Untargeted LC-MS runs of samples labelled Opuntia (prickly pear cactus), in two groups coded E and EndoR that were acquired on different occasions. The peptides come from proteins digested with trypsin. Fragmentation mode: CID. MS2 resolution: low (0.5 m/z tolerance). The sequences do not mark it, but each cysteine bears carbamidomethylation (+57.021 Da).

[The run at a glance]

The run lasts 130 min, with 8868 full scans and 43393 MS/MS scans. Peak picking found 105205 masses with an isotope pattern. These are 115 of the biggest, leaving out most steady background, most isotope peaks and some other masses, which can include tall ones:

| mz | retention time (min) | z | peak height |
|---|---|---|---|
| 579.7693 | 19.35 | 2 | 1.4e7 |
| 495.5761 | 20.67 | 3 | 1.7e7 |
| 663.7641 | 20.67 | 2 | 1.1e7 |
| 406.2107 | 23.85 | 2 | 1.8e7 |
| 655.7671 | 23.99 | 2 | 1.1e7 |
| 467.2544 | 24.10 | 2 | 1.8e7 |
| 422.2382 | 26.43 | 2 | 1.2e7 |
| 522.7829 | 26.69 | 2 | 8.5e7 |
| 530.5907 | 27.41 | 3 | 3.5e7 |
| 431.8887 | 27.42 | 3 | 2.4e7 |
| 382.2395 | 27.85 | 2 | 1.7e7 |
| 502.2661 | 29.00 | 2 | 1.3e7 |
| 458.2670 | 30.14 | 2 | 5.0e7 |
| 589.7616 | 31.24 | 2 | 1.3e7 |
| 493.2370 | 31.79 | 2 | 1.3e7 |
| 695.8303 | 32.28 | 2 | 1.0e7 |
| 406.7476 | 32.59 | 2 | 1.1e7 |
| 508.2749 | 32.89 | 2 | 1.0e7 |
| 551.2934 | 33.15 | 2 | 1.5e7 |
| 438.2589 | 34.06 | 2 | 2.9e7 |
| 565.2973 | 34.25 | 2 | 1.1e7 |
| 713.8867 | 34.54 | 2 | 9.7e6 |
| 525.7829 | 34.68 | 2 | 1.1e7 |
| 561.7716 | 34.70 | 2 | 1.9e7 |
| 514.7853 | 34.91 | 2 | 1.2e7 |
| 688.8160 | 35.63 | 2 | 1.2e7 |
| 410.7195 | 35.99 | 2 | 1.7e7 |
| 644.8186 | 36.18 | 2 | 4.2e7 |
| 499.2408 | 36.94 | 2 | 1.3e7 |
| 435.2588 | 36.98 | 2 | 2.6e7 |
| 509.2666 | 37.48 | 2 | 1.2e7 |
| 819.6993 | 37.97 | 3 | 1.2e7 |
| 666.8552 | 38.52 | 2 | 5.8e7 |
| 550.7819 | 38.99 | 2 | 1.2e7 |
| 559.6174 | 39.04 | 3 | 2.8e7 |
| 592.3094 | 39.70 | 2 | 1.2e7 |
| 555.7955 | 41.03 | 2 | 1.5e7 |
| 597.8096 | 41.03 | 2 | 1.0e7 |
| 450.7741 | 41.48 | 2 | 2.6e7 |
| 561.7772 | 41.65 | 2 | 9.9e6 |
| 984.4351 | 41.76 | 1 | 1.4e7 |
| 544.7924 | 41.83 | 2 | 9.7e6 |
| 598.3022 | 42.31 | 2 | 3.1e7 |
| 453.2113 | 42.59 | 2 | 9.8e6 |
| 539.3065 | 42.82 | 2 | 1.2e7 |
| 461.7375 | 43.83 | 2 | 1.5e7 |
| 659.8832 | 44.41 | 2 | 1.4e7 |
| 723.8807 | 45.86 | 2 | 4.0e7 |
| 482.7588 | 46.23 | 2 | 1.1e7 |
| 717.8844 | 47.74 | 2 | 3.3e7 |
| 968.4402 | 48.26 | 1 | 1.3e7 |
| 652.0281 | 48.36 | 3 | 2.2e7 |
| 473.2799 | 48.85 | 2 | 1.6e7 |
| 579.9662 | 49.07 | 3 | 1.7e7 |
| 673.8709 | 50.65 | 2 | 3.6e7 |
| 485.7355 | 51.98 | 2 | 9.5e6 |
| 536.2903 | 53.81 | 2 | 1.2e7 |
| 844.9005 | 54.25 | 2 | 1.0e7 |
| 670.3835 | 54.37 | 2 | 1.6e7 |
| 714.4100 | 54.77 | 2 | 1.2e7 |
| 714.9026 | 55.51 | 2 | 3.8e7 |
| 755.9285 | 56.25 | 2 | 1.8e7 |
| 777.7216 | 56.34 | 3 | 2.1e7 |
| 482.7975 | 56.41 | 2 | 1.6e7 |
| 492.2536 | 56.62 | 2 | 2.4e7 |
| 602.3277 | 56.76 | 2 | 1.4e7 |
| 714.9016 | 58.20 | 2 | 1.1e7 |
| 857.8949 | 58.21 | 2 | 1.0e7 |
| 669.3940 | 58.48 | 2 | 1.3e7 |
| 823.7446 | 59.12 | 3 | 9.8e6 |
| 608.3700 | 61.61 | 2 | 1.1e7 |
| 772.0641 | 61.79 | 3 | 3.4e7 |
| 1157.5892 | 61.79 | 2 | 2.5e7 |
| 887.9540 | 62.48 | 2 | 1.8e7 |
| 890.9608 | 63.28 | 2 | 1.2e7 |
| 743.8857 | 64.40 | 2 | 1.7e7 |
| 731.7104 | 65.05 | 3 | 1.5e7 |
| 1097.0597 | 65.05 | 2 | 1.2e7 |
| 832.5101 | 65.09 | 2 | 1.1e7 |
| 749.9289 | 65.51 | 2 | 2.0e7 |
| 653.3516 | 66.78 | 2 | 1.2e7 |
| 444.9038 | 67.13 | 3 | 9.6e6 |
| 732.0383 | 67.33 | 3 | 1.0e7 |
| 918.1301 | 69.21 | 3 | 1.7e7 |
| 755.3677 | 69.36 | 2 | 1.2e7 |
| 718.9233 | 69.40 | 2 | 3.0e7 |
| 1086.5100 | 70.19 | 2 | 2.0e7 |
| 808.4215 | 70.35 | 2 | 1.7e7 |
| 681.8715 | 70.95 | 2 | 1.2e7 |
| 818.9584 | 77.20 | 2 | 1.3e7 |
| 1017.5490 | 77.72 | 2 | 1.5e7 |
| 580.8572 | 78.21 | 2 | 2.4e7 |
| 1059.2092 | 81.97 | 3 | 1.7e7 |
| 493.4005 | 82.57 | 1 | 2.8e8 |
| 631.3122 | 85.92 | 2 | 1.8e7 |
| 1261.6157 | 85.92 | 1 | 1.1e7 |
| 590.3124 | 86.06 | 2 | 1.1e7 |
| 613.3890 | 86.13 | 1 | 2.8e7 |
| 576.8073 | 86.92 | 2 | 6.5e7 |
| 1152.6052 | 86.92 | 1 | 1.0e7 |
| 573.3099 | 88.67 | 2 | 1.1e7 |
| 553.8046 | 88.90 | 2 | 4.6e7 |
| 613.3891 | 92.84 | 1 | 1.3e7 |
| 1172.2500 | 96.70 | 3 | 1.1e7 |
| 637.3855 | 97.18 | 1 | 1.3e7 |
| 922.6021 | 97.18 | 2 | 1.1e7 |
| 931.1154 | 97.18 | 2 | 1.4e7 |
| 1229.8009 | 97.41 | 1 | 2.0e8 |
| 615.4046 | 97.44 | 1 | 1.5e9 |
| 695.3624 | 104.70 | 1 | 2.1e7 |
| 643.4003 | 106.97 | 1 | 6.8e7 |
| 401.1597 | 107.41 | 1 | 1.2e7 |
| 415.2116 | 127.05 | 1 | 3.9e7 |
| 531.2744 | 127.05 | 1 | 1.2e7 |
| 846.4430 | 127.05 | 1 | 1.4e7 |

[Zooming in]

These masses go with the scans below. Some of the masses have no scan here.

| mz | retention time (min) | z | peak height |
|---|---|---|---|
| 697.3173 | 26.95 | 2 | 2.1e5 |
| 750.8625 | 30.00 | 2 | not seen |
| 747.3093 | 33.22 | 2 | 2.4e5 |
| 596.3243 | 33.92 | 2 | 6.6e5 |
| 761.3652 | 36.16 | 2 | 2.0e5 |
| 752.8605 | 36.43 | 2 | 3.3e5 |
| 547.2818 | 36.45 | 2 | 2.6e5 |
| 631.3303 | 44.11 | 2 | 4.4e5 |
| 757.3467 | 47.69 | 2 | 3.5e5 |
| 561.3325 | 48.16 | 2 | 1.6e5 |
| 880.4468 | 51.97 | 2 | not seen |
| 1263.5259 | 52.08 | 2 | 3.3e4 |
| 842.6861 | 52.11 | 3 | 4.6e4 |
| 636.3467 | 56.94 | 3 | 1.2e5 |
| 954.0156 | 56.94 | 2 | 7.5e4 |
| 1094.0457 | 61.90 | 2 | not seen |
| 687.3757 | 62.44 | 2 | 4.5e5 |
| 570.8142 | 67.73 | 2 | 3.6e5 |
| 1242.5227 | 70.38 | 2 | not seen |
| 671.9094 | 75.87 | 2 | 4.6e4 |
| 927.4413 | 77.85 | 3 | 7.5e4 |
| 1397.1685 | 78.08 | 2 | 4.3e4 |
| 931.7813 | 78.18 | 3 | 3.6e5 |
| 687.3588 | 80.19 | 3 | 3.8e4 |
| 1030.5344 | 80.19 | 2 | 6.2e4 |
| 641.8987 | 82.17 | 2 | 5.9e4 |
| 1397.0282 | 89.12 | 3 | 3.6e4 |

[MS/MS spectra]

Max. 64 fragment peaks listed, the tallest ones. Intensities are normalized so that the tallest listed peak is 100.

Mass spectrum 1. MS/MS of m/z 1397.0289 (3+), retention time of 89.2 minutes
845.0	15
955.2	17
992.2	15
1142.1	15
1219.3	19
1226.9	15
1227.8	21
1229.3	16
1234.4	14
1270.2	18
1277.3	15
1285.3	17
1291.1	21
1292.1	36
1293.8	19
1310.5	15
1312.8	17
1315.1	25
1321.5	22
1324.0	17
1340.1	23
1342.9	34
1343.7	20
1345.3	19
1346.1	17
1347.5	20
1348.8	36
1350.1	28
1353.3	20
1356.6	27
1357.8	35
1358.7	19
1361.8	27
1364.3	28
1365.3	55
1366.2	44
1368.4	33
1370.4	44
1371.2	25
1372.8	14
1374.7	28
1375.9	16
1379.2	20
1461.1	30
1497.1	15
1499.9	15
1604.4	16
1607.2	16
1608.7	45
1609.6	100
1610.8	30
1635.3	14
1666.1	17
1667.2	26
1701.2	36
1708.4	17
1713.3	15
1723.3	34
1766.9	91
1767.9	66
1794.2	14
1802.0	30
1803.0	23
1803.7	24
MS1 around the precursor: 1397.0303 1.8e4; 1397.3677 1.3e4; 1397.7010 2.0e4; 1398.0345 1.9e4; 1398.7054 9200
Assignments: y22++ = 1142.1 | y25++ +EAV = 1292.1 | y28++ +LLL = 1461.1 | y29++ +A = 1497.1 | y31++ +PQ = 1609.6 | y33++ +NN = 1723.3 | y34++ +S = 1766.9 | b25++ = 1321.5 | b26++ +A = 1356.6
Peptide: VEINEASNNPQALLLEAVHSAGYYGALGNSLM[Oxidation]AQEATLGR picked at isotope +1 (prob. 85%)

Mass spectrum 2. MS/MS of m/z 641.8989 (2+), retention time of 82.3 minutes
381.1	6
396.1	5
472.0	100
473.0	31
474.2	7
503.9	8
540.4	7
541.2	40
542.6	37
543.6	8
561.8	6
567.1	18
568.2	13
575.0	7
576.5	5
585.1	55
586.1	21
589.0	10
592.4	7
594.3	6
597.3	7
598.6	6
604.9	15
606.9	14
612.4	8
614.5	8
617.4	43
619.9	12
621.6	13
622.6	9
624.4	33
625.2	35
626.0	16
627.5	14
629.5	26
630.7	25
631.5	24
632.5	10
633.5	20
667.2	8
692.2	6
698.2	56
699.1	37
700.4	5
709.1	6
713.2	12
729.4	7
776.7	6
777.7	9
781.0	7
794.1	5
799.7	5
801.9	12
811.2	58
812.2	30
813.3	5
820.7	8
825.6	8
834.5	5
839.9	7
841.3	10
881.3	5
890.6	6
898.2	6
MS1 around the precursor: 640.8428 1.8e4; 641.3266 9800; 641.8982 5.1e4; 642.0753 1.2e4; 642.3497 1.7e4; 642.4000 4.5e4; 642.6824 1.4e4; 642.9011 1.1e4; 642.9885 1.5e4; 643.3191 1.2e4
Assignments: y5 = 585.1 | y9++ = 542.6 | y4 or b4 = 472.0 | b5-H2O or y5-H2O = 567.1 | y6 or b6 = 698.2 | y7 or b7 = 811.2 | y5 iso1 = 586.1
Peptide: VVWSLLLPSLR (prob. 98%)

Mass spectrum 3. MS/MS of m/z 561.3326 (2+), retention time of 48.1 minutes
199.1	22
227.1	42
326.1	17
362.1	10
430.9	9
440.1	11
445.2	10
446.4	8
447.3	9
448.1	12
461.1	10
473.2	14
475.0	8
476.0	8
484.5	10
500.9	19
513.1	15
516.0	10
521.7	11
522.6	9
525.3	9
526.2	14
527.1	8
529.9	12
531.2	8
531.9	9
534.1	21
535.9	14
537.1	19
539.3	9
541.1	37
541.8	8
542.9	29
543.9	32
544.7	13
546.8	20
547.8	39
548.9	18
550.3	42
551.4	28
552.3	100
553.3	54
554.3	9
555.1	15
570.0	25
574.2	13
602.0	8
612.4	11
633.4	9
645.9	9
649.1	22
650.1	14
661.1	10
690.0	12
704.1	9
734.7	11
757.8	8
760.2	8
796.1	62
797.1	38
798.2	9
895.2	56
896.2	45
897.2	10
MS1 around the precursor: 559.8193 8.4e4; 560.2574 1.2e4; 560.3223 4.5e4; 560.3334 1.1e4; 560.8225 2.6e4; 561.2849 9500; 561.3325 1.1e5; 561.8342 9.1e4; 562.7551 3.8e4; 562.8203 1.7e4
Assignments: y3 +QSK = 362.1 | y4 +V = 461.1 | y5 +S = 547.8 | y6 +T = 649.1 | y7 +F = 796.1 | y8 +V = 895.2 | y8++ = 448.1 | b2 +LL = 227.1 | b3 +V = 326.1 | b4 +F = 473.2 | b5 +T = 574.2 | b6 +S = 661.1 | b7 +V = 760.2 | a2 = 199.1 | a4 = 445.2 | precursor-H2O++ = 552.3 | y5 iso1 = 548.9 | y7 iso1 = 797.1
Peptide: LLVFTSVQSK (prob. 99%)

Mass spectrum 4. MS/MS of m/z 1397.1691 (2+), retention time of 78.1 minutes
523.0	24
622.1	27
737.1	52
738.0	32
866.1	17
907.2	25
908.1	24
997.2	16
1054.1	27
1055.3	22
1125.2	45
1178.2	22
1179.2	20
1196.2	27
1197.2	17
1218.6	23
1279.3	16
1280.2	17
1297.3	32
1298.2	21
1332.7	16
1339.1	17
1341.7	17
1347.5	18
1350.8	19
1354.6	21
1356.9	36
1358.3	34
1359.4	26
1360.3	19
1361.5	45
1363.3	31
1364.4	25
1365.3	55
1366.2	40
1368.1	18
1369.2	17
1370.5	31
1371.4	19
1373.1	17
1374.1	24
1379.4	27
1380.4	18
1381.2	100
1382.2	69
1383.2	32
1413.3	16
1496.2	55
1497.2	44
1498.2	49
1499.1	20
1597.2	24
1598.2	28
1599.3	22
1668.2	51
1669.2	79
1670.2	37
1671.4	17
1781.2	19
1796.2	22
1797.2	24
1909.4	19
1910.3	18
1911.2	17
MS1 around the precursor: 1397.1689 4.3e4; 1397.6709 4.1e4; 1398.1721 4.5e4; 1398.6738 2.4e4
Assignments: y4 = 523.0 | y5 +V = 622.1 | y6 +D = 737.1 | y8 +GL = 907.2 | y9 +M[Oxidation] = 1054.1 | y12 +PTE = 1381.2 | y13 +D = 1496.2 | y17 = 1909.4 | y22++ = 1218.6 | b9 = 997.2 | b10 +Q = 1125.2 | b11 +A = 1196.2 | b12 +T = 1297.3 | b8-H2O = 866.1 | b11-H2O = 1178.2 | b12-H2O = 1279.3 | b12-NH3 = 1280.2 | y6 iso1 = 738.0 | y9 iso1 = 1055.3 | b11 iso1 = 1197.2 | b12 iso1 = 1298.2 | y12 iso1 = 1382.2 | y13 iso1 = 1497.2 | y17 iso1 = 1910.3
Peptide: ELDGIQVELQATDPTEM[Oxidation]GLDVFNSR (prob. 99%)

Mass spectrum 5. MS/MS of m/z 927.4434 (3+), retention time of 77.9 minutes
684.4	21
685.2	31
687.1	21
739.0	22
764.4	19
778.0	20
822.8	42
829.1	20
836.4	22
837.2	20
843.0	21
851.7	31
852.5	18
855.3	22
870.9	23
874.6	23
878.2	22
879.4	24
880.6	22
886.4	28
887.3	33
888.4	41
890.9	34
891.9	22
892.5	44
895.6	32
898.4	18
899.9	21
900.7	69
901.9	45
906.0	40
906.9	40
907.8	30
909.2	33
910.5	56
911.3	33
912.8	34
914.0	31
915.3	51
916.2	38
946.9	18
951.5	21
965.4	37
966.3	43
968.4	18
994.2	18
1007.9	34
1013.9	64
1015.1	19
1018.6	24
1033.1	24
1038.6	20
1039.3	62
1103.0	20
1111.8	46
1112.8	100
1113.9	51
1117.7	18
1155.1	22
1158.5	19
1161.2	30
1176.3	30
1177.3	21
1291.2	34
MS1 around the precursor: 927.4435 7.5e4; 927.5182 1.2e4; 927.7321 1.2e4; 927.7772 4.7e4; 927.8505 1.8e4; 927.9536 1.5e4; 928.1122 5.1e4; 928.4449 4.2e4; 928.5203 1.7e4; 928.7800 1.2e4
Assignments: y10 = 1158.5 | y15++ = 887.3 | y17++ +VG = 965.4 | y18++ +F = 1039.3 | y19++ +F = 1112.8 | b16++ = 912.8 | y14++ or y21+++ = 822.8
Peptide: LSDLQFFVGESM[Oxidation]HDDSSLVLAYYK (prob. 90%)

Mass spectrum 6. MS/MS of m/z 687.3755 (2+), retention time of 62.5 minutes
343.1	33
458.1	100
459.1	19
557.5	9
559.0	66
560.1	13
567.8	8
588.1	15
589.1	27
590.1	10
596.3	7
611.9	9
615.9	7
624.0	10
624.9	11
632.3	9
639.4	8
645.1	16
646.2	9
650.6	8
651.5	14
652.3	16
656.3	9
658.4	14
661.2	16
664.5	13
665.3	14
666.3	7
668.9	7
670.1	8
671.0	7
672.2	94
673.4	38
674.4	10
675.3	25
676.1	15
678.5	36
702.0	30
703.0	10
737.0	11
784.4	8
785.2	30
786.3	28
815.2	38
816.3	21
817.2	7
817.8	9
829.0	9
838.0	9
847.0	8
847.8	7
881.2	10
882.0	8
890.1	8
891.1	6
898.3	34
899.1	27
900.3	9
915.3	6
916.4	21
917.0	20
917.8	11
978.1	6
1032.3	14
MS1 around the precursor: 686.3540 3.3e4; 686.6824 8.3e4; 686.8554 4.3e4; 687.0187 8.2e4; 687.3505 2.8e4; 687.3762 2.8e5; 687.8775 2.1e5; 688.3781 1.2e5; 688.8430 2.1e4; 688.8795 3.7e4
Assignments: y3 +PAR = 343.1 | y4 +D = 458.1 | y5 +T = 559.0 | y6 +L = 672.2 | y7 +I = 785.2 | y8 +L = 898.3 | b6 = 589.1 | b7 +I = 702.0 | b8 +L = 815.2 | b9 +T = 916.4 | precursor-H2O++ = 678.5 | y4 iso1 = 459.1 | y5 iso1 = 560.1 | b6 iso1 = 590.1 | y6 iso1 = 673.4 | b7 iso1 = 703.0 | b8 iso1 = 816.3
Peptide: AFGAELILTDPAR (prob. 99%)

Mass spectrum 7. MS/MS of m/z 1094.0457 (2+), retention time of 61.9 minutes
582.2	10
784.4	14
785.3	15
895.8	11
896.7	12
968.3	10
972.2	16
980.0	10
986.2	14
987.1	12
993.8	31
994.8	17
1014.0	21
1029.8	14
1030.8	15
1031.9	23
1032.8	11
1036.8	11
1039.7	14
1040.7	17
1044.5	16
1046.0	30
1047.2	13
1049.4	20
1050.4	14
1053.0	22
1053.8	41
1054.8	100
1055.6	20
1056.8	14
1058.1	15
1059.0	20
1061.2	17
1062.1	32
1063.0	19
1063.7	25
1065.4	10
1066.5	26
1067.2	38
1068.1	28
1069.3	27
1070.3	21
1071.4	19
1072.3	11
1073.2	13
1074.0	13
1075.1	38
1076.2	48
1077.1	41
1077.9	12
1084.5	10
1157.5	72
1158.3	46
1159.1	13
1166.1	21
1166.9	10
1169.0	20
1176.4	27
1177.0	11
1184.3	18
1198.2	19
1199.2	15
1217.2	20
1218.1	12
Assignments: y6 = 582.2 | y8 +SD = 784.4 | y20++ = 993.8 | y21++ +A = 1029.8 | b11-H2O = 1084.5
Peptide: EAPAGTYDAIIVDSSDPIGPAK (prob. 90%)

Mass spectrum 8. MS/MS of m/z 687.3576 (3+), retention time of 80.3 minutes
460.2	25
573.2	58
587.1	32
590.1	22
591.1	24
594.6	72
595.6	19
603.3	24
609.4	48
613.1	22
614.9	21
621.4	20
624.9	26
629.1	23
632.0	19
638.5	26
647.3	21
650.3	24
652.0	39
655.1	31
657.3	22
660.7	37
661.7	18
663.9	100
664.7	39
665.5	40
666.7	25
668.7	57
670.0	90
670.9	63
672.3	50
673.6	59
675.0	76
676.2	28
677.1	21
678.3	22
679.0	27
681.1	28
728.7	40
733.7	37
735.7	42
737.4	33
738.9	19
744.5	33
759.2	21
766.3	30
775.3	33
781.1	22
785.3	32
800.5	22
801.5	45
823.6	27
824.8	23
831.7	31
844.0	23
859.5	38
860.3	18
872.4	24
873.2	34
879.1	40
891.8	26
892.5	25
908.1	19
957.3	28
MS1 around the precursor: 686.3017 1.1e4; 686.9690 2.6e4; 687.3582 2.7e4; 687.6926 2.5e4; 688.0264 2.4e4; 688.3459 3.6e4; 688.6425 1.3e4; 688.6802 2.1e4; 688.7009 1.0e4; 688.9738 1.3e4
Assignments: y4 = 460.2 | y5 +I = 573.2 | y7 +VL = 785.3 | y13++ = 663.9 | y14++ +M[Oxidation] = 737.4 | b11++ = 594.6 | b12++ +S = 638.5 | b14++ +VL = 744.5
Peptide: DDIDQM[Oxidation]PATNASVLISILK (prob. 90%)

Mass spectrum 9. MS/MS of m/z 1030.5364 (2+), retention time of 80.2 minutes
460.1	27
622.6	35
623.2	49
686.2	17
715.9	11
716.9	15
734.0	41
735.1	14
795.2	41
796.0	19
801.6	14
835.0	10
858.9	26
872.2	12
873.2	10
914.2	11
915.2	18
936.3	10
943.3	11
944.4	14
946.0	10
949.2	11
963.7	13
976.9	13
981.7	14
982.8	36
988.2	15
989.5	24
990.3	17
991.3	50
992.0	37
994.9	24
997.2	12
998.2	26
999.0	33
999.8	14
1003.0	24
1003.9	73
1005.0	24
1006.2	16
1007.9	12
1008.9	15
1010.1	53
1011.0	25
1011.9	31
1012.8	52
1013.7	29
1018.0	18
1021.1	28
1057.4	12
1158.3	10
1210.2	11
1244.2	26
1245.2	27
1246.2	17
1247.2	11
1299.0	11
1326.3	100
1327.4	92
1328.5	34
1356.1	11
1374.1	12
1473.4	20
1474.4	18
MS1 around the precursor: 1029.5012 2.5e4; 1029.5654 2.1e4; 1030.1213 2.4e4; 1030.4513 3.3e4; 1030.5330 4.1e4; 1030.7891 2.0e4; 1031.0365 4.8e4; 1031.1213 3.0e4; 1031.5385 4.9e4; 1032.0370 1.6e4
Assignments: y4 = 460.1 | y6 +LI = 686.2 | y8 +SV = 872.2 | y9 +A = 943.3 | y10 +N = 1057.4 | y11 +T = 1158.3 | y13 +PA = 1326.3 | y14 +M[Oxidation] = 1473.4 | y16++ +DQ = 858.9 | b6 = 734.0 | b9 +PAT = 1003.0 | b6-H2O = 715.9 | b6-NH3 = 716.9 | precursor-H2O++ = 1021.1 | b6 iso1 = 735.1 | y13 iso1 = 1327.4 | y14 iso1 = 1474.4
Peptide: DDIDQM[Oxidation]PATNASVLISILK (prob. 99%)

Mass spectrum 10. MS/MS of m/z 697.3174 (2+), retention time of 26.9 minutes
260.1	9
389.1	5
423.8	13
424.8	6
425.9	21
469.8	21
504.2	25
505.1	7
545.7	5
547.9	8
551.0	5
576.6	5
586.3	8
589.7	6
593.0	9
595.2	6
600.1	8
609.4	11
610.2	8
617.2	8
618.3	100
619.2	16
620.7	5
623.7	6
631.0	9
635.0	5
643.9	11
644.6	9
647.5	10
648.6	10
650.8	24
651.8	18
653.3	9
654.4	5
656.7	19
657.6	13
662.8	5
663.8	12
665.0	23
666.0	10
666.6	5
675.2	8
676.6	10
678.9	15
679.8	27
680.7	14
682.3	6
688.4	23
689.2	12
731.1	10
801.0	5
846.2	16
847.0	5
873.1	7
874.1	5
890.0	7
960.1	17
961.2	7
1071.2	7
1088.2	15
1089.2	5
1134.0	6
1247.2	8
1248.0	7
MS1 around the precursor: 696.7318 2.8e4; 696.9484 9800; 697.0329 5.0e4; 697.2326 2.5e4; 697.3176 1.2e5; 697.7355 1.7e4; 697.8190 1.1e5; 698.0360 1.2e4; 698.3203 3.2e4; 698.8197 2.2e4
Assignments: y2 +IK = 260.1 | y3 +E = 389.1 | y4 +D = 504.2 | y5 +I = 617.2 | y6 +N = 731.1 | y7 +D = 846.2 | y7++ = 423.8 | y8 +N = 960.1 | y9 +Q = 1088.2 | y10++ +M[Oxidation] = 618.3 | b5 = 547.9 | b6 +D = 662.8 | b8 +NI = 890.0 | b10 +DE = 1134.0 | b11 +I = 1247.2 | y5-NH3 = 600.1 | y9-NH3 = 1071.2 | b8-NH3 = 873.1 | a6 = 635.0 | precursor-H2O++ = 688.4 | y4 iso1 = 505.1 | y7 iso1 = 847.0 | b8-NH3 iso1 = 874.1 | y8 iso1 = 961.2 | y9 iso1 = 1089.2
Peptide: SAM[Oxidation]QNDNIDEIK (prob. 99%)

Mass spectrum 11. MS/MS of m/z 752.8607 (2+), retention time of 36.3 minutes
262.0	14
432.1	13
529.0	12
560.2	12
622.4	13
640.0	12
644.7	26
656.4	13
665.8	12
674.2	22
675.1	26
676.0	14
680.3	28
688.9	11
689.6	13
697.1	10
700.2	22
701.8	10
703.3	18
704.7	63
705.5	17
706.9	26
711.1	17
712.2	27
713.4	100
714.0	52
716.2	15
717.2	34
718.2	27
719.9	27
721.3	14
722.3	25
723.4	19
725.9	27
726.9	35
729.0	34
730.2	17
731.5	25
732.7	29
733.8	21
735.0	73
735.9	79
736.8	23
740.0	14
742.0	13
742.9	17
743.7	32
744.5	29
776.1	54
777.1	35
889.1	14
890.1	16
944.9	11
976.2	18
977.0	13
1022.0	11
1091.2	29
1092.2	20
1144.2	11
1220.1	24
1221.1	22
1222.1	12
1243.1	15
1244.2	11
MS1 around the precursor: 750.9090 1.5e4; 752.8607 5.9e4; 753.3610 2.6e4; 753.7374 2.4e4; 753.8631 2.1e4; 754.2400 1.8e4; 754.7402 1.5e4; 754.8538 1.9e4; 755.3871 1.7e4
Assignments: y2 +DK = 262.0 | y4 +AV = 432.1 | y5 +Q = 560.2 | y6 +D = 675.1 | y7 +T = 776.1 | y8 +L = 889.1 | y9 +S = 976.2 | y10 +D = 1091.2 | y13++ +GVE = 688.9 | y14++ +G = 717.2 | b6 = 529.0 | b8 +SL = 729.0 | b12 = 1144.2 | b8-H2O = 711.1 | precursor-H2O++ = 743.7 | y6 iso1 = 676.0 | b8 iso1 = 730.2 | y7 iso1 = 777.1 | y9 iso1 = 977.0 | y10 iso1 = 1092.2
Peptide: AGGVEDSLTDQAVDK (prob. 99%)

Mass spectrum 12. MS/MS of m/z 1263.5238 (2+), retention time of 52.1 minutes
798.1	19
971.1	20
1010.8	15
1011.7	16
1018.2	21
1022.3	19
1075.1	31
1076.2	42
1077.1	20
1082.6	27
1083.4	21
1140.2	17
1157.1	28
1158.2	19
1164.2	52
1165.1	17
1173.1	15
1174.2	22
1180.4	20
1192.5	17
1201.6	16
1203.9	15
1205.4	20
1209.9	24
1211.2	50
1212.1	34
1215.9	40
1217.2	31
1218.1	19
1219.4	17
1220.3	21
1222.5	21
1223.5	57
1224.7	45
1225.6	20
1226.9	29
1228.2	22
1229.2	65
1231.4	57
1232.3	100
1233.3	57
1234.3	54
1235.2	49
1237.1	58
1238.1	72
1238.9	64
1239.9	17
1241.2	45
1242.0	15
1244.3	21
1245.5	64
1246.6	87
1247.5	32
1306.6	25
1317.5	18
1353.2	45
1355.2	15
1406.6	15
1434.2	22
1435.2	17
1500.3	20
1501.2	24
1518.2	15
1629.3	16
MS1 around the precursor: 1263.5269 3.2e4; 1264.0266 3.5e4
Assignments: y8 = 798.1 | y10 +GY = 1018.2 | y11 +G = 1075.1 | y12 +Y = 1238.1 | y24++ = 1164.2 | b13 = 1174.2 | b14 +G = 1231.4 | y12-H2O = 1220.3
Peptide: AGAYGGGYGGSEFGGYGGYGAM[Oxidation]GGAYR (prob. 90%)

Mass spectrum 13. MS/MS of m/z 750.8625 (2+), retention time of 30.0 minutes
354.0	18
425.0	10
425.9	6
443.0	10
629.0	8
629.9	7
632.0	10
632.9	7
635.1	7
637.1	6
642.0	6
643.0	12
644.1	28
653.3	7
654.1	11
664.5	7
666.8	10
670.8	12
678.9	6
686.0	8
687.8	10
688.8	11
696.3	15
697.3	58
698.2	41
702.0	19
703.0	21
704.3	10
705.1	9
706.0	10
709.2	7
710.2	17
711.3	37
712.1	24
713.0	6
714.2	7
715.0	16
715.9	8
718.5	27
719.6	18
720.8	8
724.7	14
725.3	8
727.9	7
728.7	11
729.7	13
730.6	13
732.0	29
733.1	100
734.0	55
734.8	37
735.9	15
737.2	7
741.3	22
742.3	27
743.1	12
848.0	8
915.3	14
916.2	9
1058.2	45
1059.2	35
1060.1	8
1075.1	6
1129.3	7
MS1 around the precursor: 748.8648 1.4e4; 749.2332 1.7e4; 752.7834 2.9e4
Assignments: y7 = 733.1 | y10 +PID = 1058.2 | b4 = 443.0 | b6 +PI = 653.3 | b3-H2O = 354.0 | b6-H2O = 635.1 | y8++ or b4-H2O = 425.0 | y7 iso1 = 734.0 | y10 iso1 = 1059.2
Peptide: ENQAPIDTPVSSDK (prob. 95%)

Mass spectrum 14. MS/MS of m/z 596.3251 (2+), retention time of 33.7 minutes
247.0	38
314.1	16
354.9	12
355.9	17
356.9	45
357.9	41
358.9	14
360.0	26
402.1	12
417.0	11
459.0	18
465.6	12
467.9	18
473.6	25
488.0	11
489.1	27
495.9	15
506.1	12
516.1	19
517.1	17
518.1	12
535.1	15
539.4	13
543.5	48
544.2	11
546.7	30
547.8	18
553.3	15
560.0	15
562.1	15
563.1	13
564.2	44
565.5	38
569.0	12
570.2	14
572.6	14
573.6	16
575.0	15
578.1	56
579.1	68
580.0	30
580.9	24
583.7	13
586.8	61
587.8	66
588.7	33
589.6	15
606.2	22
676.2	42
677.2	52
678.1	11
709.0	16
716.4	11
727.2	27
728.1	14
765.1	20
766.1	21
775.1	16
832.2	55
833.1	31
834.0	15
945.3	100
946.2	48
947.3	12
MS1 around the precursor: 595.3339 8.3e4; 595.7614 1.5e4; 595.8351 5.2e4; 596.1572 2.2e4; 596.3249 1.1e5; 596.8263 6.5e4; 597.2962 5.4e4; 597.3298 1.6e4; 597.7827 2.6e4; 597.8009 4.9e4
Assignments: y5 = 562.1 | y6 +N = 676.2 | y8 +GV = 832.2 | y9 +I = 945.3 | y10++ +M[Oxidation] = 546.7 | b2 +VM[Oxidation] = 247.0 | b3 +I = 360.0 | b4 +G = 417.0 | b5 +V = 516.1 | y5-H2O = 544.2 | y8 iso1 = 833.1 | y9 iso1 = 946.2
Peptide: VM[Oxidation]IGVNQSSIK (prob. 95%)

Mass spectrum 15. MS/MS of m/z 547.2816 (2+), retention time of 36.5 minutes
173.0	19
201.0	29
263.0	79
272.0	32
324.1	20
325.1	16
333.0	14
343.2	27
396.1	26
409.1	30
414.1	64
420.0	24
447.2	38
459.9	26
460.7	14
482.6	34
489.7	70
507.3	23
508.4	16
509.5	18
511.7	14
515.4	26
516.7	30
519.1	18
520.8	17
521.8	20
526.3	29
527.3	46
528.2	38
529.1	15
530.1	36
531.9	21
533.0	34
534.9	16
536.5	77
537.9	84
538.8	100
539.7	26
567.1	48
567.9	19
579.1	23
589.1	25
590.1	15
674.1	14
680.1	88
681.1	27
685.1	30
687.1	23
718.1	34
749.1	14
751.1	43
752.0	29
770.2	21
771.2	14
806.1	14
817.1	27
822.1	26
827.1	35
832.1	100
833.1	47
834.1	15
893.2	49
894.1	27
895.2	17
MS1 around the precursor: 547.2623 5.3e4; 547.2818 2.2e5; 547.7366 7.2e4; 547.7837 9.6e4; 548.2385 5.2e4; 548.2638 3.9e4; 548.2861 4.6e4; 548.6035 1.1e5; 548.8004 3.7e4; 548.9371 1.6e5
Assignments: y3 +DAK = 333.0 | y4 +S = 420.0 | y5 +M[Oxidation] = 567.1 | y6 +L = 680.1 | y7 +A = 751.1 | y8 +A = 822.1 | y9 +A = 893.2 | y9++ = 447.2 | b2 +SL = 201.0 | b3 +A = 272.0 | b4 +A = 343.2 | b5 +A = 414.1 | b6 +L = 527.3 | b7 +M[Oxidation] = 674.1 | b5-H2O = 396.1 | a2 = 173.0 | precursor-H2O++ = 537.9 | y5 iso1 = 567.9 | y6 iso1 = 681.1 | y9 iso1 = 894.1
Peptide: SLAAALM[Oxidation]SDAK (prob. 99%)

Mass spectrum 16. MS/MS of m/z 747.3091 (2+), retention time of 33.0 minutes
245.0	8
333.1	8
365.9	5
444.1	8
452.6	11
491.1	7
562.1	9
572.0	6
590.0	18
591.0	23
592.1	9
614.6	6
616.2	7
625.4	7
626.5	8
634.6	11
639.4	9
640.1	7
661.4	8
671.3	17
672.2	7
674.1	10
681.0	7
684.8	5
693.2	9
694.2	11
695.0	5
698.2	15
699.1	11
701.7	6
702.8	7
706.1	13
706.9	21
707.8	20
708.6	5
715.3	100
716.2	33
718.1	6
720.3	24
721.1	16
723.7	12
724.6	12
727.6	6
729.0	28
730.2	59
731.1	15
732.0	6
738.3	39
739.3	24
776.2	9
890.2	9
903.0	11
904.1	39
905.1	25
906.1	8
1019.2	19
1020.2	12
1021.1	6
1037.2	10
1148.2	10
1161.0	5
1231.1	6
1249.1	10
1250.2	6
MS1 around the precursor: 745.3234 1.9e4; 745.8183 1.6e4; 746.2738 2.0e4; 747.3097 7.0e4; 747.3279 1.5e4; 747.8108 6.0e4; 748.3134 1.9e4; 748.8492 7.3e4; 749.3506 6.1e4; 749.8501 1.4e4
Assignments: y2 +WK = 333.1 | y4 +EE = 591.0 | y5 +D = 706.1 | y7 +PT = 904.1 | y7++ = 452.6 | y8 +D = 1019.2 | y9 +E = 1148.2 | y10++ +T = 625.4 | b2 +M[Oxidation]P = 245.0 | b5 +TED = 590.0 | b8 +PTD = 903.0 | y10-H2O++ = 616.2 | b5-H2O = 572.0 | a5 = 562.1 | precursor-H2O++ = 738.3 | y4 iso1 = 592.1 | y7 iso1 = 905.1 | y8 iso1 = 1020.2
Peptide: M[Oxidation]PTEDPTDEEWK (prob. 99%)

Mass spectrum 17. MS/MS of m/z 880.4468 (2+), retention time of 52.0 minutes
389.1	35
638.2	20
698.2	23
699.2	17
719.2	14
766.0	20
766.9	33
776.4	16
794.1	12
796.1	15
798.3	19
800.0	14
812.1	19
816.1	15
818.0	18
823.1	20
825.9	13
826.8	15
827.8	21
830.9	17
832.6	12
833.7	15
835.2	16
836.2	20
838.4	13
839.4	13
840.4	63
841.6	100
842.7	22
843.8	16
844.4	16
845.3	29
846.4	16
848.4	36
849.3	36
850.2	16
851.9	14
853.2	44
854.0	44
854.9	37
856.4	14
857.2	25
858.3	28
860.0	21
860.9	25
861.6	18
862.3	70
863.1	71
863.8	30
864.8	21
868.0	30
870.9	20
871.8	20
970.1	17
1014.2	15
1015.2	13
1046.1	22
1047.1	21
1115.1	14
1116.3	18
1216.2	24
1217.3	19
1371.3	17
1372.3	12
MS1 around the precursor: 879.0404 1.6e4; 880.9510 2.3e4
Assignments: y3 +IEK = 389.1 | y6 +PLV = 698.2 | y7 +N = 812.1 | y9 +DS = 1014.2 | y11 +TT = 1216.2 | b13 = 1371.3 | y14++ or y7-H2O = 794.1 | y11 iso1 = 1217.3 | b13 iso1 = 1372.3
Peptide: TAGWQTTDSNPLVIEK (prob. 60%)

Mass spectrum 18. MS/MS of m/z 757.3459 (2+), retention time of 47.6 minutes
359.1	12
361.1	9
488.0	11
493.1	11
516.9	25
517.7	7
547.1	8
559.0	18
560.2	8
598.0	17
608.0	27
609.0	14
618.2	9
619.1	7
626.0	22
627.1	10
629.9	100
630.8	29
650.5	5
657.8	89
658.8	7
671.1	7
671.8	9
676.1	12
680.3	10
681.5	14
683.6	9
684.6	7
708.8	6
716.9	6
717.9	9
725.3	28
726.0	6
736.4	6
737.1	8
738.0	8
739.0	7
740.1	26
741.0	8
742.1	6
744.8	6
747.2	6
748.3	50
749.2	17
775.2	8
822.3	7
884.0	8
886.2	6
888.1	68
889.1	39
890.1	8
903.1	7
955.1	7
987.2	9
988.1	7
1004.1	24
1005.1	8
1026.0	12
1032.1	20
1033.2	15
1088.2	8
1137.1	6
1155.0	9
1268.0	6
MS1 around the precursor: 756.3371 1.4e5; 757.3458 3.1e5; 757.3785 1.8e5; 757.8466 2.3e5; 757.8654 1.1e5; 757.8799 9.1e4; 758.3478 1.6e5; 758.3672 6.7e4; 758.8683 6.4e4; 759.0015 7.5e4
Assignments: y3 +LAR = 359.1 | y4 +E = 488.0 | y5 +A = 559.0 | y6 +A = 629.9 | y8 +EE = 888.1 | y9 +V = 987.2 | y10 +T = 1088.2 | y11++ +M[Oxidation] = 618.2 | b5 = 626.0 | b7 +EE = 884.0 | b8 +A = 955.1 | b9 +A = 1026.0 | b10 +E = 1155.0 | b5-H2O = 608.0 | b6-H2O = 737.1 | b10-H2O = 1137.1 | a5 = 598.0 | precursor-H2O++ = 748.3 | y5 iso1 = 560.2 | b5-H2O iso1 = 609.0 | b5 iso1 = 627.1 | y6 iso1 = 630.8 | y8 iso1 = 889.1 | y9 iso1 = 988.1
Peptide: YDM[Oxidation]TVEEAAELAR (prob. 99%)

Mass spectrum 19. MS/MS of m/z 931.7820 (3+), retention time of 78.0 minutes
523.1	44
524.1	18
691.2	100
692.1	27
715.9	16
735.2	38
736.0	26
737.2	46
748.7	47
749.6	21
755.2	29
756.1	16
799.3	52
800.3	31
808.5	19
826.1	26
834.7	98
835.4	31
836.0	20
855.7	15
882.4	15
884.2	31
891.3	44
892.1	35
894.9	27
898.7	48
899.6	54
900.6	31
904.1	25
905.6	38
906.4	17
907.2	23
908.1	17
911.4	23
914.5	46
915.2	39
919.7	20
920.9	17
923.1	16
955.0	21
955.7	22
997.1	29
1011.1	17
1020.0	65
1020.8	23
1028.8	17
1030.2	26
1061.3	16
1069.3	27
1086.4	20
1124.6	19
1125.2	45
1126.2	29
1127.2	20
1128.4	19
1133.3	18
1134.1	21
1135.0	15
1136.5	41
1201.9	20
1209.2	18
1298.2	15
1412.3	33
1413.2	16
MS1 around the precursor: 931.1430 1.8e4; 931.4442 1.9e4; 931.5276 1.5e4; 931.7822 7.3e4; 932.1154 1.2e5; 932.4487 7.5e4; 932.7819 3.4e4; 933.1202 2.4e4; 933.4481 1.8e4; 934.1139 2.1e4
The same neutral mass as scan 4, in a different charge state and at about the same time. Recurring here: that scan's b9, b10, y4, y6 and y8.
Assignments: y4 = 523.1 | y6 +DV = 737.2 | y8 +GL = 907.2 | y12++ = 691.2 | y13++ +D = 748.7 | y14++ +T = 799.3 | y15++ +A = 834.7 | y16++ +Q = 898.7 | y17++ +L = 955.7 | y18++ +E = 1020.0 | y19++ +V = 1069.3 | y20++ +Q = 1133.3 | b8 = 884.2 | b9 +L = 997.1 | b10 +Q = 1125.2 | b13 +ATD = 1412.3 | b19++ = 1028.8 | b20++ +D = 1086.4 | b7 or b14++ = 755.2 | b22++ or y22-H2O++ = 1209.2 | y4 iso1 = 524.1 | y8 iso1 = 908.1 | b10 iso1 = 1126.2 | b13 iso1 = 1413.2
Peptide: ELDGIQVELQATDPTEM[Oxidation]GLDVFNSR (prob. 99%)

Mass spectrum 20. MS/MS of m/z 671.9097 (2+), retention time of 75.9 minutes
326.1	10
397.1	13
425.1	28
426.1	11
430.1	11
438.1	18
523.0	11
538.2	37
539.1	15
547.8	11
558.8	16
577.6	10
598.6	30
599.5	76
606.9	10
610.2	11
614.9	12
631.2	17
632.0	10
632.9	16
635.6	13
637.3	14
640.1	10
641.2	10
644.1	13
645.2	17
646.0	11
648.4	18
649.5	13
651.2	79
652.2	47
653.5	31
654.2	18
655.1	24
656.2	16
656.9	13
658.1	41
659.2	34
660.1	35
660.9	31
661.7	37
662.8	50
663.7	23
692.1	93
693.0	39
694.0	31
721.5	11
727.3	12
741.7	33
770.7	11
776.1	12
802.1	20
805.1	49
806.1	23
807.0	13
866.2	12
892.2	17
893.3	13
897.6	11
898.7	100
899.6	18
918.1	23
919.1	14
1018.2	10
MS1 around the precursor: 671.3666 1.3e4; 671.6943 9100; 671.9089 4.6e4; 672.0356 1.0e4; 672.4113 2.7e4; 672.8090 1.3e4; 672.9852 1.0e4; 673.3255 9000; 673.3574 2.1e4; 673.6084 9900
Assignments: y6 = 692.1 | y7 +I = 805.1 | y8 +L = 918.1 | y10++ +VV = 558.8 | b3 +LIV = 326.1 | b4 +V = 425.1 | b5 +L = 538.2 | b6 +I = 651.2 | a4 = 397.1 | precursor-H2O++ = 662.8 | b4 iso1 = 426.1 | b5 iso1 = 539.1 | y6 iso1 = 693.0 | y7 iso1 = 806.1 | y8 iso1 = 919.1
Peptide: LIVVLIPSFGER (prob. 20%) / LIVVILPSFGER (prob. 20%)
Mass alone cannot separate the I and L versions.

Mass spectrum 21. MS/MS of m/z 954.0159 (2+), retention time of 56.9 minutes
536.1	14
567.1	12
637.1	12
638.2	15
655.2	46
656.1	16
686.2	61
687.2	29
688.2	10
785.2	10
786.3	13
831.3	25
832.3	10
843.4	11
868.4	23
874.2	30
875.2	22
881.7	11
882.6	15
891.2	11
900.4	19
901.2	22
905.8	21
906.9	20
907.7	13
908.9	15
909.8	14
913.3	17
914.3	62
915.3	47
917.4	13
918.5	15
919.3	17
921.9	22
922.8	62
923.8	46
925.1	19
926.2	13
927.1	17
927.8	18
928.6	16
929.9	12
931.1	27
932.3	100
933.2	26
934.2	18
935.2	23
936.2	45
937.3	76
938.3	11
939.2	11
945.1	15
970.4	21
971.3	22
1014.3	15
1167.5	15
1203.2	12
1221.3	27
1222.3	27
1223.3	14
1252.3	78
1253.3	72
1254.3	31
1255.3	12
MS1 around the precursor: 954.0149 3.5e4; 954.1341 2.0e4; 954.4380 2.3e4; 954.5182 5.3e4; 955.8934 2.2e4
Assignments: y6 = 686.2 | y7 +V = 785.2 | y8 +Q = 913.3 | y11 +PLE = 1252.3 | b7 = 655.2 | b12 = 1221.3 | b7-H2O = 637.1 | b7-NH3 = 638.2 | precursor-H2O++ = 945.1 | b7 iso1 = 656.1 | y6 iso1 = 687.2 | y11 iso1 = 1253.3
Peptide: GDLGAQIPLEQVPSVQQK (prob. 90%)

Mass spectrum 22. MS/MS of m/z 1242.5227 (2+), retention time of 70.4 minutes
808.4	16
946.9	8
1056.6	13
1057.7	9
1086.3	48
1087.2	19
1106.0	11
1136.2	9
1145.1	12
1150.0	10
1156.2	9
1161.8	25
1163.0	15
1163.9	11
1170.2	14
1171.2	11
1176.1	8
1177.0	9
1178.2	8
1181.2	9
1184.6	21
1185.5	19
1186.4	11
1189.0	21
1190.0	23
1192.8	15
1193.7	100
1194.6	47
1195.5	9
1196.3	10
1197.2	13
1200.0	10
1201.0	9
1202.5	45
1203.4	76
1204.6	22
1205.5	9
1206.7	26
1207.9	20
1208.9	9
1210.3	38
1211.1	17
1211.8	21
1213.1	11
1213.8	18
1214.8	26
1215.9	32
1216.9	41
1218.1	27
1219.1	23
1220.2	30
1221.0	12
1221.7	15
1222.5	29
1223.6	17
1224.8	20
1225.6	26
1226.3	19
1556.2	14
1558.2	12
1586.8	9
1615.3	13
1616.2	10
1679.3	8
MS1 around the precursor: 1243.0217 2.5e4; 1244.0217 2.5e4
Assignments: -
Peptide: unknown

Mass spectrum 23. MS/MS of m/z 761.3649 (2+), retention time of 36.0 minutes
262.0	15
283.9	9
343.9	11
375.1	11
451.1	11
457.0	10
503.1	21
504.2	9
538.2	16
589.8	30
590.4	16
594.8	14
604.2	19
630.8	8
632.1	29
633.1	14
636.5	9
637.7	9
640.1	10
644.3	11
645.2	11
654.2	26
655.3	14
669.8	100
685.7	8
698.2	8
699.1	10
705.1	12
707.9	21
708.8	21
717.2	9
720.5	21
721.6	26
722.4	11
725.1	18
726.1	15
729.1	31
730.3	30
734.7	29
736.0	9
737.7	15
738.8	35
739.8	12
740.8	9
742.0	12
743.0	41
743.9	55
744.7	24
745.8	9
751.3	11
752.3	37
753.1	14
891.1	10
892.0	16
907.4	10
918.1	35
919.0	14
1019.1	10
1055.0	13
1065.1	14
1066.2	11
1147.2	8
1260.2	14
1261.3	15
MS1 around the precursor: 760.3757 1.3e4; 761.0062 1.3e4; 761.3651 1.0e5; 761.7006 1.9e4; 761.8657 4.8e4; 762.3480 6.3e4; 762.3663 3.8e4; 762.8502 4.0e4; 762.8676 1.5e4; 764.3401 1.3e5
Assignments: y2 +SR = 262.0 | y3 +I = 375.1 | y4 +Q = 503.1 | y5 +E = 632.1 | y8 +GTQ = 918.1 | y9 +M[Oxidation] = 1065.1 | y10++ +L = 589.8 | y11++ +E = 654.2 | b3 +DVE = 343.9 | b4 +L = 457.0 | b5 +M[Oxidation] = 604.2 | b9 = 1019.1 | b10 +Q = 1147.2 | precursor-H2O++ = 752.3 | y4 iso1 = 504.2 | y5 iso1 = 633.1 | y8 iso1 = 919.0 | y9 iso1 = 1066.2
Peptide: DVELM[Oxidation]GTQEQISR (prob. 99%)

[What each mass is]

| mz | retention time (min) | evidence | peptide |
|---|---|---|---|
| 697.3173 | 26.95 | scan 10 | SAM[Oxidation]QNDNIDEIK |
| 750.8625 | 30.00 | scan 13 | ENQAPIDTPVSSDK |
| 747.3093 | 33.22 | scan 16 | M[Oxidation]PTEDPTDEEWK |
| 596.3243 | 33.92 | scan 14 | VM[Oxidation]IGVNQSSIK |
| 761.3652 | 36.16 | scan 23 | DVELM[Oxidation]GTQEQISR |
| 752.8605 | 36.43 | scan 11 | AGGVEDSLTDQAVDK |
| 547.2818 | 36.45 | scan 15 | SLAAALM[Oxidation]SDAK |
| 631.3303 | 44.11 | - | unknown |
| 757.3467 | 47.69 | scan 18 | YDM[Oxidation]TVEEAAELAR |
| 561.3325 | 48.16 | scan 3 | LLVFTSVQSK |
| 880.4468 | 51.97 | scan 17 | TAGWQTTDSNPLVIEK (uncertain) |
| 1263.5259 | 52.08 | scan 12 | AGAYGGGYGGSEFGGYGGYGAM[Oxidation]GGAYR |
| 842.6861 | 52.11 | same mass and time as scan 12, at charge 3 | AGAYGGGYGGSEFGGYGGYGAM[Oxidation]GGAYR |
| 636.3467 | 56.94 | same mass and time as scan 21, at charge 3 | GDLGAQIPLEQVPSVQQK |
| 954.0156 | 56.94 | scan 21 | GDLGAQIPLEQVPSVQQK |
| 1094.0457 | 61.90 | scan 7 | EAPAGTYDAIIVDSSDPIGPAK |
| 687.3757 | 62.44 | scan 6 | AFGAELILTDPAR |
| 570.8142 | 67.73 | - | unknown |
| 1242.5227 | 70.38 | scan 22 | unknown |
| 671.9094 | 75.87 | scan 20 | LIVVLIPSFGER (only a guess) |
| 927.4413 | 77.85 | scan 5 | LSDLQFFVGESM[Oxidation]HDDSSLVLAYYK |
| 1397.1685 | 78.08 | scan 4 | ELDGIQVELQATDPTEM[Oxidation]GLDVFNSR |
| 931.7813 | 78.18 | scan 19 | ELDGIQVELQATDPTEM[Oxidation]GLDVFNSR |
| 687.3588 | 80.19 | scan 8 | DDIDQM[Oxidation]PATNASVLISILK |
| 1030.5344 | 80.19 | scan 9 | DDIDQM[Oxidation]PATNASVLISILK |
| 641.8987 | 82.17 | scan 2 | VVWSLLLPSLR |
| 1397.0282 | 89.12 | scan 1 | VEINEASNNPQALLLEAVHSAGYYGALGNSLM[Oxidation]AQEATLGR picked at isotope +1 |